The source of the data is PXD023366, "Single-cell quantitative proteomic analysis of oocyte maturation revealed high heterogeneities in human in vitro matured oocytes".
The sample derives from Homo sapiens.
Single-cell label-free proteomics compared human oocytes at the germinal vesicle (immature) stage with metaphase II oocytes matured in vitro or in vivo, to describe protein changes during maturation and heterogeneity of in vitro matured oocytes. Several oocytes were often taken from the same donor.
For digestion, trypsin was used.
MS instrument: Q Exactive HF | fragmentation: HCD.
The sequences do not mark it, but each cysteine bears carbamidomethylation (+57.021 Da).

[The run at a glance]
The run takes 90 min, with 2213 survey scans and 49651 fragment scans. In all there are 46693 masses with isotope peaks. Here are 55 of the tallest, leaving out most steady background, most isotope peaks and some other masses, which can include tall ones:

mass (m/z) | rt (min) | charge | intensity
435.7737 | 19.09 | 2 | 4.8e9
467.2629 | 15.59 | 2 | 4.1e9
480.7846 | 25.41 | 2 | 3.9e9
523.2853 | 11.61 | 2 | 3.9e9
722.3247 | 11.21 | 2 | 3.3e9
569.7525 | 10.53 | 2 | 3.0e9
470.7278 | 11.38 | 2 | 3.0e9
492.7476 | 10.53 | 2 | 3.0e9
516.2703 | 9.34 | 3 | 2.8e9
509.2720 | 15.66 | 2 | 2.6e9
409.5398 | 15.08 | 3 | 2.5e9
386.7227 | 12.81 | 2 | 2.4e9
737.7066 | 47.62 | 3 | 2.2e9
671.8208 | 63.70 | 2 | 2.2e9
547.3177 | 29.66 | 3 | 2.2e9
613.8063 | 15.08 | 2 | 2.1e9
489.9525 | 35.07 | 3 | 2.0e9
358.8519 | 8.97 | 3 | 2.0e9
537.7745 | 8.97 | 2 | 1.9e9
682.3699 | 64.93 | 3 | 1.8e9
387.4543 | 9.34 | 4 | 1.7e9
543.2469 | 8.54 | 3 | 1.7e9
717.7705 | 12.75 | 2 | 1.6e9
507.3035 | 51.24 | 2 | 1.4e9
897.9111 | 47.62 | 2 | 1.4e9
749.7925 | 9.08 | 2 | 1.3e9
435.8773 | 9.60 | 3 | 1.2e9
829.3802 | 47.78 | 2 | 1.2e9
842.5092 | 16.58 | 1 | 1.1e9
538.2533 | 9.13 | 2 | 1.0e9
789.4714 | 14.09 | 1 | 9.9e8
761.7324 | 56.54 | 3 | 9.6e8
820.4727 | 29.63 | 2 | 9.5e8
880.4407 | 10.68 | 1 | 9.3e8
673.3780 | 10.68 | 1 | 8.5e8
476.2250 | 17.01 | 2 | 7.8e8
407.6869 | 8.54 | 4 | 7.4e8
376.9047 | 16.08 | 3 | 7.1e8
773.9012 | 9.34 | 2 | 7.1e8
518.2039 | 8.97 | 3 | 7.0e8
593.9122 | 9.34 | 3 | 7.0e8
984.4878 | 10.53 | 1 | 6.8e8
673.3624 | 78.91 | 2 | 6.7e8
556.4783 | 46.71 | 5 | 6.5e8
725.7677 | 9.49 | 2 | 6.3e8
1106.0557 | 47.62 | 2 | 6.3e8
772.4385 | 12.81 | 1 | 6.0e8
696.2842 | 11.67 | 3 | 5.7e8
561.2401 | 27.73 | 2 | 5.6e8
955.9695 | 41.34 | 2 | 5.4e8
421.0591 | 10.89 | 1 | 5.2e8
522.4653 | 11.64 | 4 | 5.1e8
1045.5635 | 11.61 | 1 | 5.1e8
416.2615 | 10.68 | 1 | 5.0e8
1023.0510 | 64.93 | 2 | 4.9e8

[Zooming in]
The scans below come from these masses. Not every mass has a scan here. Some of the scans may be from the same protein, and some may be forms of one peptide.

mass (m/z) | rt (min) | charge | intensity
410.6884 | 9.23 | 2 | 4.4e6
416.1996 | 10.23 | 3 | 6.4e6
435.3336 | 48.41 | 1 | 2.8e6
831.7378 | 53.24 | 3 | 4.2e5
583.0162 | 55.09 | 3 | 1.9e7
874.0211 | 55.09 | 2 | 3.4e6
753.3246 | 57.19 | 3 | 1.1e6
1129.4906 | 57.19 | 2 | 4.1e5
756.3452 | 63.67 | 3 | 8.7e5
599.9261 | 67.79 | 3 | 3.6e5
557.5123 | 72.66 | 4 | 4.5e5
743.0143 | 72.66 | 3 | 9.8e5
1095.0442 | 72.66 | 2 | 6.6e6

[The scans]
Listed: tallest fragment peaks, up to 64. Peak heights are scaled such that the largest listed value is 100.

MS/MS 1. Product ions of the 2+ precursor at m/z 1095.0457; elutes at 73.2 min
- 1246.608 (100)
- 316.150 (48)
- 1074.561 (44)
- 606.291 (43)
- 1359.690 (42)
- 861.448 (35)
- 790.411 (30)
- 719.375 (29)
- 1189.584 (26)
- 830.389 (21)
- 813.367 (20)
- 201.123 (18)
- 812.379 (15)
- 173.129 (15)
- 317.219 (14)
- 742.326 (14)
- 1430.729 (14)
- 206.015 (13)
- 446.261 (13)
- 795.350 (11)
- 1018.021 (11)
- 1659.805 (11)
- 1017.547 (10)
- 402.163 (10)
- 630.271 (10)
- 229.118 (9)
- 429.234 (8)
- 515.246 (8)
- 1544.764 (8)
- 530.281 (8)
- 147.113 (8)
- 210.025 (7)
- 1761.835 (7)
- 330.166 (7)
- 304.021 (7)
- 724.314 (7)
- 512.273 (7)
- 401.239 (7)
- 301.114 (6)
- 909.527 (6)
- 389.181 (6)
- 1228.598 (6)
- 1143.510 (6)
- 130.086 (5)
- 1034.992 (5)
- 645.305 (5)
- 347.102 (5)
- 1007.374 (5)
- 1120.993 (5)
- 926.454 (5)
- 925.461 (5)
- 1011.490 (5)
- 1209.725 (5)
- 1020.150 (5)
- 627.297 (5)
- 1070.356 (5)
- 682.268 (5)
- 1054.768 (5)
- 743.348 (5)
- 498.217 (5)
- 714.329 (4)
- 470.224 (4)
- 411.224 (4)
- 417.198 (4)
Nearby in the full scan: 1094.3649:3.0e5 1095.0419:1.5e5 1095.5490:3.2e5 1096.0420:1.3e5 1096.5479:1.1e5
Assignment: SLDLTDNALGDGGVAALCEGLK - secure, 99%
Source protein: NACHT, LRR and PYD domains-containing protein 5 (NLRP5, P59047)
Annotation: 147.113 is y1, 317.219 is y3, 446.261 is y4, 606.291 is y5, 719.375 is y6, 790.411 is y7, 861.448 is y8, 1017.547 is y10, 1074.561 is y11, 1189.584 is y12, 1246.608 is y13, 1359.690 is y14, 1430.729 is y15, 1544.764 is y16, 1659.805 is y17, 201.123 is b2, 316.150 is b3, 429.234 is b4, 530.281 is b5, 645.305 is b6, 830.389 is b8, 130.086 is y1-NH3, 1228.598 is y13-H2O, 411.224 is b4-H2O, 512.273 is b5-H2O, 627.297 is b6-H2O, 742.326 is b7-NH3, 812.379 is b8-H2O, 813.367 is b8-NH3, 925.461 is b9-H2O, 926.454 is b9-NH3, 173.129 is a2, 401.239 is a4, 229.118 is internal-LD, 301.114 is internal-DNA, 330.166 is internal-DLT, 347.102 is internal-CEG, 402.163 is internal-TDNA

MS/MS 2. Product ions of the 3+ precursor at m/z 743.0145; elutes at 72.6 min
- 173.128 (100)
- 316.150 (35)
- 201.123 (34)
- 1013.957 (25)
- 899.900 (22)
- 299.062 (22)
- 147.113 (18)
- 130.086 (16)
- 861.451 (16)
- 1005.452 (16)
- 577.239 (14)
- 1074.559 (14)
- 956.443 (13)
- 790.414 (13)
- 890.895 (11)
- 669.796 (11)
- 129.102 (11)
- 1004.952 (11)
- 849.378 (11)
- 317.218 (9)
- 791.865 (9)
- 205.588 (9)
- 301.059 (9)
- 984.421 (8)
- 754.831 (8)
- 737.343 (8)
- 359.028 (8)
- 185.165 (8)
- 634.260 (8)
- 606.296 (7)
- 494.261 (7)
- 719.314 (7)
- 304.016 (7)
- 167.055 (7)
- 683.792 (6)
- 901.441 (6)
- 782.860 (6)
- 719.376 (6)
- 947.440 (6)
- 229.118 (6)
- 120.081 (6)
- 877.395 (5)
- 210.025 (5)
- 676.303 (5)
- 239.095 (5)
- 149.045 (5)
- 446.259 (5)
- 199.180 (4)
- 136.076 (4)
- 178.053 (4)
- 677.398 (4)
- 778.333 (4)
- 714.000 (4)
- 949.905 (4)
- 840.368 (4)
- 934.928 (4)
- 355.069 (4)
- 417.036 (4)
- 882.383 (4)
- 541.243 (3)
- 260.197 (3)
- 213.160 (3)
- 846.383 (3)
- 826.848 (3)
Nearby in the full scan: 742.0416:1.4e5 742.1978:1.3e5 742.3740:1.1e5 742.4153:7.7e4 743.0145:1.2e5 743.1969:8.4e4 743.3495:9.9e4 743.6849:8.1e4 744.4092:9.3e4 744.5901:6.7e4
Relative to scan 1, this peptide measures about 37.94 Da heavier. The peaks in common include that scan's y1, y3, y4, y5, y6, y7, y8 and y11.
Assignment: SLDLTDNALGDGGVAALCEGLK with a calcium ion in place of two protons (+37.947 Da) (unlocalised) - probable, 90%
Source protein: NACHT, LRR and PYD domains-containing protein 5 (NLRP5, P59047)
Annotation: 147.113 is y1, 260.197 is y2, 317.218 is y3, 446.259 is y4, 606.296 is y5, 719.376 is y6, 790.414 is y7, 861.451 is y8, 1074.559 is y11, 791.865 is y16^2+, 849.378 is y17^2+, 899.900 is y18^2+, 956.443 is y19^2+, 1013.957 is y20^2+, 676.303 is y20^3+, 714.000 is y21^3+, 201.123 is b2, 316.150 is b3, 129.102 is y1-H2O, 130.086 is y1-NH3, 782.860 is y16-H2O^2+, 840.368 is y17-H2O^2+, 890.895 is y18-H2O^2+, 947.440 is y19-H2O^2+, 1004.952 is y20-H2O^2+, 1005.452 is y20-NH3^2+, 173.128 is a2, 737.343 is precursor-NH3^3+, 229.118 is internal-LD

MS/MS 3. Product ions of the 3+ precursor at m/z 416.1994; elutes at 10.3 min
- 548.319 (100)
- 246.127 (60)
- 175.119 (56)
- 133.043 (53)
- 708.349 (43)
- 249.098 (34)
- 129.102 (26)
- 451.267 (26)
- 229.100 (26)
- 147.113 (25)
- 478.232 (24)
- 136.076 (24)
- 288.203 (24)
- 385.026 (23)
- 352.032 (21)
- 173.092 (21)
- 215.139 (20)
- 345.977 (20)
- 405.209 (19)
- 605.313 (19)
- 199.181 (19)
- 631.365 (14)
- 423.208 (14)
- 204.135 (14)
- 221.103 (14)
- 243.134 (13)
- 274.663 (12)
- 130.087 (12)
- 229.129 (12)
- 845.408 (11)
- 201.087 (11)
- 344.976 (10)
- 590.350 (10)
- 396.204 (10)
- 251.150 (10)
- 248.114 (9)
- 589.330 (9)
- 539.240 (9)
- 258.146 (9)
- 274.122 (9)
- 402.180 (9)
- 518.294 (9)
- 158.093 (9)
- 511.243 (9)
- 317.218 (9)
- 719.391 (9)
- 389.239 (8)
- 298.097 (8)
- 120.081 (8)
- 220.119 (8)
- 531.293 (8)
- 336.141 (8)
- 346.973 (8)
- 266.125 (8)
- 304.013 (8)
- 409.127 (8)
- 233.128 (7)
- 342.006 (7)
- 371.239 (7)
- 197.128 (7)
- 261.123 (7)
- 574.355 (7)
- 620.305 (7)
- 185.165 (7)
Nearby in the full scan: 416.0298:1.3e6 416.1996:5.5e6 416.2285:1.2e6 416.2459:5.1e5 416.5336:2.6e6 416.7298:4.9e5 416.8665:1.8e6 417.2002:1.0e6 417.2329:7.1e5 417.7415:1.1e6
Assignment: CLQHCPYLR - secure, 99%
Source protein: NACHT, LRR and PYD domains-containing protein 5 (NLRP5, P59047)
Annotation: 175.119 is y1, 288.203 is y2, 451.267 is y3, 548.319 is y4, 274.663 is y4^2+, 708.349 is y5, 845.408 is y6, 423.208 is y6^2+, 274.122 is b2, 402.180 is b3, 539.240 is b4, 158.093 is y1-NH3, 531.293 is y4-NH3, 133.043 is a1, 246.127 is a2, 511.243 is a4, 233.128 is internal-PY-CO, 261.123 is internal-PY, 266.125 is internal-QH, 298.097 is internal-HC, 136.076 is imm. Y

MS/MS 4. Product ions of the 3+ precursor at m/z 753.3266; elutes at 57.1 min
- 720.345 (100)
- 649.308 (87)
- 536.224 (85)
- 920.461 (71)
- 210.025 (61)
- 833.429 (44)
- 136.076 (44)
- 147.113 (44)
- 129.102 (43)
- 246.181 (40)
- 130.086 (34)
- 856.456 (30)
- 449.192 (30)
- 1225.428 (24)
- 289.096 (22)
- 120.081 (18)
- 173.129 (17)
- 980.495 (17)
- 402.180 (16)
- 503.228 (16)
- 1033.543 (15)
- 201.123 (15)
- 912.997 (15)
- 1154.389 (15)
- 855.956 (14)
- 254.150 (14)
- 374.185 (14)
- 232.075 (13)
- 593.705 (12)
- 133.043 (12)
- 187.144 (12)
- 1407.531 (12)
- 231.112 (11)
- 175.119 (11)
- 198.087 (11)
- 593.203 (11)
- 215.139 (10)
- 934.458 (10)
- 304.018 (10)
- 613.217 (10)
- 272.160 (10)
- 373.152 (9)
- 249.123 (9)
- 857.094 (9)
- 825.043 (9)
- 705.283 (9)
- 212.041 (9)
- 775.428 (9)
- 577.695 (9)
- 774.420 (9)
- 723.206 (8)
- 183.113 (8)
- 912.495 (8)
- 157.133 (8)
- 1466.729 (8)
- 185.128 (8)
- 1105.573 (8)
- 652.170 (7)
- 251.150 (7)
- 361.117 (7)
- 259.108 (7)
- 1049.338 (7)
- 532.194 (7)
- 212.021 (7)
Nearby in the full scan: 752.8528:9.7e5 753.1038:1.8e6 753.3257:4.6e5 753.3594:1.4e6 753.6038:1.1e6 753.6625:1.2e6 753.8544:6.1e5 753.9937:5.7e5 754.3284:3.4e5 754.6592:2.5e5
Assignment: ACGLTSDCCEALSLALSCNR - secure, 99%
Source protein: NACHT, LRR and PYD domains-containing protein 5 (NLRP5, P59047)
Annotation: 175.119 is y1, 449.192 is y3, 536.224 is y4, 649.308 is y5, 720.345 is y6, 833.429 is y7, 920.461 is y8, 1033.543 is y9, 232.075 is b2, 289.096 is b3, 402.180 is b4, 503.228 is b5, 705.283 is b7, 1154.389 is b10, 1225.428 is b11, 1407.531 is b13-H2O, 374.185 is a4, 157.133 is internal-AL-CO, 173.129 is internal-LS-CO, 183.113 is internal-LS-H2O, 185.128 is internal-AL, 187.144 is internal-LT-CO, 201.123 is internal-LS, 215.139 is internal-LT, 254.150 is internal-GLT-H2O, 272.160 is internal-GLT, 361.117 is internal-CEA, 133.043 is imm. C(cam)

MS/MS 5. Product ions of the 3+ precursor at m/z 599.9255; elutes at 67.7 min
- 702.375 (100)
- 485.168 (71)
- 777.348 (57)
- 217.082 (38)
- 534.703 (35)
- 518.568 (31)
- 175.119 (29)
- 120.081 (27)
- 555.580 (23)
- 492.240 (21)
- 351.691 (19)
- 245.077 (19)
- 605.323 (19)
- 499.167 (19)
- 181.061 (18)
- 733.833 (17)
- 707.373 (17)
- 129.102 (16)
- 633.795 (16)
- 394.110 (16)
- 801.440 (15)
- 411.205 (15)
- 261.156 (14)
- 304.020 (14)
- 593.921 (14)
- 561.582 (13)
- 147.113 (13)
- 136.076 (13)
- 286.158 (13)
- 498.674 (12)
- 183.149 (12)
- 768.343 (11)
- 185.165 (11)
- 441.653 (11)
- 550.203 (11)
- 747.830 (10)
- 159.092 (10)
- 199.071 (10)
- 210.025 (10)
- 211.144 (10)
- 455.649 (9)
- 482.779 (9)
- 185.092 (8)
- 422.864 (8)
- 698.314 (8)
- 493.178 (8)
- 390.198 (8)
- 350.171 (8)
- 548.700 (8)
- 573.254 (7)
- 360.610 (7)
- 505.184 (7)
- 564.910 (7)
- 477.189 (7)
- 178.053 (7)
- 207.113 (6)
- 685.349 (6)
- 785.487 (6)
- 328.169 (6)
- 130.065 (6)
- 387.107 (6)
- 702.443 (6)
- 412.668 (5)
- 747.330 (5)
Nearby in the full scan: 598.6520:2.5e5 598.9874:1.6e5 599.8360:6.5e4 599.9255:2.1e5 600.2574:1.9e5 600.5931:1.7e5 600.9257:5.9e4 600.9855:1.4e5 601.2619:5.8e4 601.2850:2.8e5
Assignment: DESAEACPVVPLWMR, carrying a calcium ion in place of two protons (+37.947 Da) at an undetermined site - probable, 90%
Source protein: NACHT, LRR and PYD domains-containing protein 5 (NLRP5, P59047)
Annotation: 175.119 is y1, 492.240 is y3, 605.323 is y4, 702.375 is y5, 351.691 is y5^2+, 801.440 is y6, 698.314 is y11^2+, 733.833 is y12^2+, 777.348 is y13^2+, 518.568 is y13^3+, 561.582 is y14^3+, 245.077 is b2, 685.349 is y5-NH3, 768.343 is y13-H2O^2+, 217.082 is a2, 593.921 is precursor-H2O^3+, 159.092 is imm. W

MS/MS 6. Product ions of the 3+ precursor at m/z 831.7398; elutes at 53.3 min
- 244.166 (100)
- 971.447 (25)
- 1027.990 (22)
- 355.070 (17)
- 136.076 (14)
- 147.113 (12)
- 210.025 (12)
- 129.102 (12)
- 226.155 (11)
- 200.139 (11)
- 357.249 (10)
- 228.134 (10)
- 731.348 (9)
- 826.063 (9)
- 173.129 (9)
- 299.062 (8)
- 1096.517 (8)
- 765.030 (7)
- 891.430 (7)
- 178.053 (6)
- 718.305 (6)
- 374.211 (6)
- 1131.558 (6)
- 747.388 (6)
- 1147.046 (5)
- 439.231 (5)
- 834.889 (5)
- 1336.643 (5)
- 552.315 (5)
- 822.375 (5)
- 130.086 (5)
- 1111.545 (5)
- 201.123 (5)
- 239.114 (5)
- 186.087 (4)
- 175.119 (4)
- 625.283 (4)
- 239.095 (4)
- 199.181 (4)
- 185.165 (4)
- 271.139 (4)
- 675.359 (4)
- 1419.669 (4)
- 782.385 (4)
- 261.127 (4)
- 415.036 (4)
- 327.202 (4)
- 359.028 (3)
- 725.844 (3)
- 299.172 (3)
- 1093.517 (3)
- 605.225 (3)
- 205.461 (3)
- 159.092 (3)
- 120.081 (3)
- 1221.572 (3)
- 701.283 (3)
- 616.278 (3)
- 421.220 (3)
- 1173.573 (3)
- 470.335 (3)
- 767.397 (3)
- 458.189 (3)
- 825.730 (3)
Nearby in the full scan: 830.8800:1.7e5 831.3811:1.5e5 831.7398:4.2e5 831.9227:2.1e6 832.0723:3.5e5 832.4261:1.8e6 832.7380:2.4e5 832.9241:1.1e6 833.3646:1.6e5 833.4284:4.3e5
Assignment: unassigned

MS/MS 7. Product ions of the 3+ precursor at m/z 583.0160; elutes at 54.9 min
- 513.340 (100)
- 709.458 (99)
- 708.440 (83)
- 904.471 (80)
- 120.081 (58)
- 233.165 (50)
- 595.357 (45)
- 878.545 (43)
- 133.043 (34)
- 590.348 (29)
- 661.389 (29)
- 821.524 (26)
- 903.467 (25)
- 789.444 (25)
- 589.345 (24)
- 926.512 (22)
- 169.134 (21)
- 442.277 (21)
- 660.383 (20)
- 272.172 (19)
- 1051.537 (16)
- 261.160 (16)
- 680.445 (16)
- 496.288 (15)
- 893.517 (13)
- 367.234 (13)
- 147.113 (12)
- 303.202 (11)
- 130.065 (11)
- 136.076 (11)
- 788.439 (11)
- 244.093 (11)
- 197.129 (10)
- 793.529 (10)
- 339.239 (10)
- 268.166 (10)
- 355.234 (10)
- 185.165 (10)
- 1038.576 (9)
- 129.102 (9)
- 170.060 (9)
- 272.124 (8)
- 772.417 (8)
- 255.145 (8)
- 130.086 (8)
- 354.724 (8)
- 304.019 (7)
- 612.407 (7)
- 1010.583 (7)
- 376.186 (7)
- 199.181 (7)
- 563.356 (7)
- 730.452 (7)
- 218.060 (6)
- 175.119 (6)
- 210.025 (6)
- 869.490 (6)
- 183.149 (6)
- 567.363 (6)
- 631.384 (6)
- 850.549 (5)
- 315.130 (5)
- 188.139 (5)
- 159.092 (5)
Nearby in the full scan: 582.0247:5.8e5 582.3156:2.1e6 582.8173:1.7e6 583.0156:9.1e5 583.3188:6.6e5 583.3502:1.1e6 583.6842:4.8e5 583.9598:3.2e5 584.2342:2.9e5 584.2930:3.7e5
Assignment: RPLEVLLGCPVPLGVK - secure, 99%
Source protein: NACHT, LRR and PYD domains-containing protein 5 (NLRP5, P59047)
Annotation: 147.113 is y1, 303.202 is y3, 513.340 is y5, 612.407 is y6, 709.458 is y7, 355.234 is y7^2+, 869.490 is y8, 926.512 is y9, 496.288 is b4, 595.357 is b5, 708.440 is b6, 354.724 is b6^2+, 821.524 is b7, 878.545 is b8, 1038.576 is b9, 129.102 is y1-H2O, 130.086 is y1-NH3, 175.119 is b3-H2O^2+, 567.363 is a5, 680.445 is a6, 793.529 is a7, 850.549 is a8, 1010.583 is a9, 169.134 is internal-PV-CO, 197.129 is internal-PV, 218.060 is internal-GC, 268.166 is internal-PLG, 367.234 is internal-VPLG, 563.356 is internal-PVPLGV, 133.043 is imm. C(cam)
Likely interfering peptide: LFDQAFGLPR (2+, m/z 582.31): 261.160 is b2, 272.172 is y2, 376.186 is b3, 442.277 is y4, 589.345 is y5, 660.383 is y6, 788.439 is y7, 903.467 is y8

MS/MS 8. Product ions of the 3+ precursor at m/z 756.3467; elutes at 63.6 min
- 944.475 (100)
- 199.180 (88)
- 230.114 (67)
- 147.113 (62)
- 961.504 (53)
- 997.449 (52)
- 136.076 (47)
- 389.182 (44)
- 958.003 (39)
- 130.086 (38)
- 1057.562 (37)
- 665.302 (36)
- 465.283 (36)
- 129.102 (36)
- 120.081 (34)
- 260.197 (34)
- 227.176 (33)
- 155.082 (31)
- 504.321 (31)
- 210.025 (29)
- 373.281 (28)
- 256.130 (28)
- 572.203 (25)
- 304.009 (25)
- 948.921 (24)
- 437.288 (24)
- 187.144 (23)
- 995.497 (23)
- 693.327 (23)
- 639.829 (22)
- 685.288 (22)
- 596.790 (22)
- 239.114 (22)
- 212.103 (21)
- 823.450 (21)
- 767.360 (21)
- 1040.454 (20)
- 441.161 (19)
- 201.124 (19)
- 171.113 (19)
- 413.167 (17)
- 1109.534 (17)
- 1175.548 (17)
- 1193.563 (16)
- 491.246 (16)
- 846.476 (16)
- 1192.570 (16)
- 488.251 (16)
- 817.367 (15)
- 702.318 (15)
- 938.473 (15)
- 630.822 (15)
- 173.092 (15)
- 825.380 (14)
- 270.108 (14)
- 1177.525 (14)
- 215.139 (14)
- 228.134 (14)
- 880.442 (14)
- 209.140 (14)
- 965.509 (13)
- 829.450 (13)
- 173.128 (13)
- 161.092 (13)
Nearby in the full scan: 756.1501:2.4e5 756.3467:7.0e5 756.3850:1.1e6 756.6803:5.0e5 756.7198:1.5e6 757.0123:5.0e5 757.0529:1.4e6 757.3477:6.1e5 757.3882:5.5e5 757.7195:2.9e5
Assignment: ATTPGDTLDAFHCLFETQDK - probable, 90%
Source protein: NACHT, LRR and PYD domains-containing protein 5 (NLRP5, P59047)
Annotation: 147.113 is y1, 491.246 is y4, 767.360 is y6, 880.442 is y7, 1040.454 is y8, 1177.525 is y9, 948.921 is y16^2+, 997.449 is y17^2+, 665.302 is y17^3+, 173.092 is b2, 129.102 is y1-H2O, 130.086 is y1-NH3, 155.082 is b2-H2O, 256.130 is b3-H2O, 685.288 is b13-H2O^2+, 270.108 is internal-PGD, 120.081 is imm. F

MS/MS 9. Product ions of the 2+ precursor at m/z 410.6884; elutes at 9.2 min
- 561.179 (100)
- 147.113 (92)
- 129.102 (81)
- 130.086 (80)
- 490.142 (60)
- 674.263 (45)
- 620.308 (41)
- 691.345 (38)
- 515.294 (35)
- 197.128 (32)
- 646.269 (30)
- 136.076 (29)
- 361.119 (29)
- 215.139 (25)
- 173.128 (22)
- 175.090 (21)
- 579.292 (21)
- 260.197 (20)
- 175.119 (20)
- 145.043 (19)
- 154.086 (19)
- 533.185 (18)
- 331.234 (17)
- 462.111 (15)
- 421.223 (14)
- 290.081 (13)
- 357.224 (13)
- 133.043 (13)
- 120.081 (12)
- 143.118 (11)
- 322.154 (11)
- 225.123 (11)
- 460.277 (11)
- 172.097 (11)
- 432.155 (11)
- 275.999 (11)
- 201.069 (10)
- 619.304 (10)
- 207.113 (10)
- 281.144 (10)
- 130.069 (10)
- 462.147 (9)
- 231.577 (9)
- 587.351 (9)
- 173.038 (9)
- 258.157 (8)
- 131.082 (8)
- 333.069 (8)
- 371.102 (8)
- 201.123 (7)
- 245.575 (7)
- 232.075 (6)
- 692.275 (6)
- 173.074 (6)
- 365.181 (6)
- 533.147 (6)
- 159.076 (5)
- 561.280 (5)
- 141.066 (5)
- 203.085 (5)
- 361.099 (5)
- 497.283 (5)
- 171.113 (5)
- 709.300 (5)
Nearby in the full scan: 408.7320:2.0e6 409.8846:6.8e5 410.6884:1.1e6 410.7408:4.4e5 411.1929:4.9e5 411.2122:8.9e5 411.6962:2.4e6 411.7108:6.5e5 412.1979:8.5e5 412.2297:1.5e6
Assignment: no peptide assigned

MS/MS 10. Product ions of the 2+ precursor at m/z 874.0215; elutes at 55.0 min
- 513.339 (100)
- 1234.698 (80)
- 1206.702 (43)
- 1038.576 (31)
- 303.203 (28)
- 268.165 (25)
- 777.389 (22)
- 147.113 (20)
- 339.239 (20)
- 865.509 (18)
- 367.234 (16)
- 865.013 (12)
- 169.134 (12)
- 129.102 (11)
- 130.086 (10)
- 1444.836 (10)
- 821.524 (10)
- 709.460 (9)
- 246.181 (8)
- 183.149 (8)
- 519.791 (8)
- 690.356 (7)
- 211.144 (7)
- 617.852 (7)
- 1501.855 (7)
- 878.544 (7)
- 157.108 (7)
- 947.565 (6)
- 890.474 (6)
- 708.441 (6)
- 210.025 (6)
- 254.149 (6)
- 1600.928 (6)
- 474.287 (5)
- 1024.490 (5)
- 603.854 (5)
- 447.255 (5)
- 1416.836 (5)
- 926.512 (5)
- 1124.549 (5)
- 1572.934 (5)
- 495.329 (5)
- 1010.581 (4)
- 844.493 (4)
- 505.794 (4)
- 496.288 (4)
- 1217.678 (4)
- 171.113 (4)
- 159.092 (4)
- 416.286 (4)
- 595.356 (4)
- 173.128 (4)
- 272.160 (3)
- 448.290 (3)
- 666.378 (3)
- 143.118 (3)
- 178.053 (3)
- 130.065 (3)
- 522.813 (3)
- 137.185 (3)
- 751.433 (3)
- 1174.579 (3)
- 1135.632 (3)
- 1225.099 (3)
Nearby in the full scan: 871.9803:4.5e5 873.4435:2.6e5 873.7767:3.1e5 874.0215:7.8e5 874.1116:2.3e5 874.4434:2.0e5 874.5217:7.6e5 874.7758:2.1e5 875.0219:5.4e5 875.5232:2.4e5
Same neutral mass as scan 7, at another charge and at about the same time. The peaks in common include scan 7's b7, b8, b9, y1, y3, y5, y7 and y9.
Assignment: RPLEVLLGCPVPLGVK - secure, 99%
Source protein: NACHT, LRR and PYD domains-containing protein 5 (NLRP5, P59047)
Annotation: 147.113 is y1, 246.181 is y2, 303.203 is y3, 416.286 is y4, 513.339 is y5, 709.460 is y7, 926.512 is y9, 496.288 is b4, 595.356 is b5, 708.441 is b6, 821.524 is b7, 878.544 is b8, 1038.576 is b9, 519.791 is b9^2+, 1135.632 is b10, 1234.698 is b11, 617.852 is b11^2+, 666.378 is b12^2+, 1444.836 is b13, 1501.855 is b14, 751.433 is b14^2+, 1600.928 is b15, 129.102 is y1-H2O, 130.086 is y1-NH3, 1217.678 is b11-NH3, 1010.581 is a9, 1206.702 is a11, 1416.836 is a13, 1572.934 is a15, 865.013 is precursor-H2O^2+, 865.509 is precursor-NH3^2+, 143.118 is internal-LG-CO, 171.113 is internal-LG, 183.149 is internal-PL-CO, 211.144 is internal-PL, 268.165 is internal-PLG, 367.234 is internal-VPLG

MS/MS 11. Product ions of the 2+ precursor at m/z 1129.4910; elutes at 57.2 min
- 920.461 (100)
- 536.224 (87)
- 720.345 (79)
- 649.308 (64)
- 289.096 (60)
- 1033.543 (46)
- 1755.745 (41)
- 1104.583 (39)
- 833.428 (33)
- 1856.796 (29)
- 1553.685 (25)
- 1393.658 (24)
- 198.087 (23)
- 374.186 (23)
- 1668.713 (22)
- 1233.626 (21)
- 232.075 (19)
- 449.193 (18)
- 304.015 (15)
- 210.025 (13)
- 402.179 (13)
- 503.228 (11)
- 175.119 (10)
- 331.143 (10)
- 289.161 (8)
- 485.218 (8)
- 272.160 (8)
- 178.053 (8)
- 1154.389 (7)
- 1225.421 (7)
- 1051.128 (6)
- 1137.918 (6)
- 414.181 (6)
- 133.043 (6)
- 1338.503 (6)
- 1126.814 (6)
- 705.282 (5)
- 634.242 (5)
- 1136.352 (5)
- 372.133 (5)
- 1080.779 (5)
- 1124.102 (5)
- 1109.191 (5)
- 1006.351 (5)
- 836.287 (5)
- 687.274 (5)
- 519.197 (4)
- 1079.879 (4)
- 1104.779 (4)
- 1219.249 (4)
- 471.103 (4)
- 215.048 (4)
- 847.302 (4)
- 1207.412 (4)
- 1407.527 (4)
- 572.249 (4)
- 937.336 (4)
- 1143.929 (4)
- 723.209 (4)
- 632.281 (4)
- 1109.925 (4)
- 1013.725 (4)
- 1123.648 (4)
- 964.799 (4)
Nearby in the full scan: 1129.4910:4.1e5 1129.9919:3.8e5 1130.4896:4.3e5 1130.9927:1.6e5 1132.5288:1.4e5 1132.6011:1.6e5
The same neutral mass as scan 4, at another charge and at about the same time. The peaks in common include scan 4's y1, y3, y4, y5, y6, y7, y8 and y9.
Assignment: ACGLTSDCCEALSLALSCNR - secure, 99%
Source protein: NACHT, LRR and PYD domains-containing protein 5 (NLRP5, P59047)
Annotation: 175.119 is y1, 289.161 is y2, 449.193 is y3, 536.224 is y4, 649.308 is y5, 720.345 is y6, 833.428 is y7, 920.461 is y8, 1033.543 is y9, 1104.583 is y10, 1233.626 is y11, 1393.658 is y12, 1553.685 is y13, 1668.713 is y14, 1755.745 is y15, 1856.796 is y16, 232.075 is b2, 289.096 is b3, 402.179 is b4, 503.228 is b5, 705.282 is b7, 1154.389 is b10, 1225.421 is b11, 1338.503 is b12, 519.197 is y4-NH3, 632.281 is y5-NH3, 485.218 is b5-H2O, 572.249 is b6-H2O, 687.274 is b7-H2O, 847.302 is b8-H2O, 1207.412 is b11-H2O, 1407.527 is b13-H2O, 374.186 is a4, 272.160 is internal-GLT, 331.143 is internal-CGL, 133.043 is imm. C(cam)

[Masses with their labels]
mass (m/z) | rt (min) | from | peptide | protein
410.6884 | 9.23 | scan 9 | not assigned | -
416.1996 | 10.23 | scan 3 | CLQHCPYLR | NLRP5
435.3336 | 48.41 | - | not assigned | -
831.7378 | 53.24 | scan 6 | not assigned | -
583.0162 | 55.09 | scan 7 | RPLEVLLGCPVPLGVK | NLRP5
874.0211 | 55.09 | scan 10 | RPLEVLLGCPVPLGVK | NLRP5
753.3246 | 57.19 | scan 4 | ACGLTSDCCEALSLALSCNR | NLRP5
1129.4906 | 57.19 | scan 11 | ACGLTSDCCEALSLALSCNR | NLRP5
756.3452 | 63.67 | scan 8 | ATTPGDTLDAFHCLFETQDK | NLRP5
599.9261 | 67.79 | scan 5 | DESAEACPVVPLWMR, carrying a calcium ion in place of two protons (+37.947 Da) at an undetermined site | NLRP5
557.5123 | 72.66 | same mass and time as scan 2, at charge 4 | SLDLTDNALGDGGVAALCEGLK, carrying a calcium ion in place of two protons (+37.947 Da) at an undetermined site | NLRP5
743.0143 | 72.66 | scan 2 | SLDLTDNALGDGGVAALCEGLK + a calcium ion in place of two protons (+37.947 Da) (site open) | NLRP5
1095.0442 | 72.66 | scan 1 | SLDLTDNALGDGGVAALCEGLK | NLRP5

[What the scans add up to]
- Scans 1, 2, 3, 4, 5, 7, 8, 10 and 11: 6 peptides of NACHT, LRR and PYD domains-containing protein 5 (NLRP5, P59047). These scans cover residues 647-662, 678-697, 726-734, 747-761, 1069-1090 and 1103-1122 of its 1200 residues.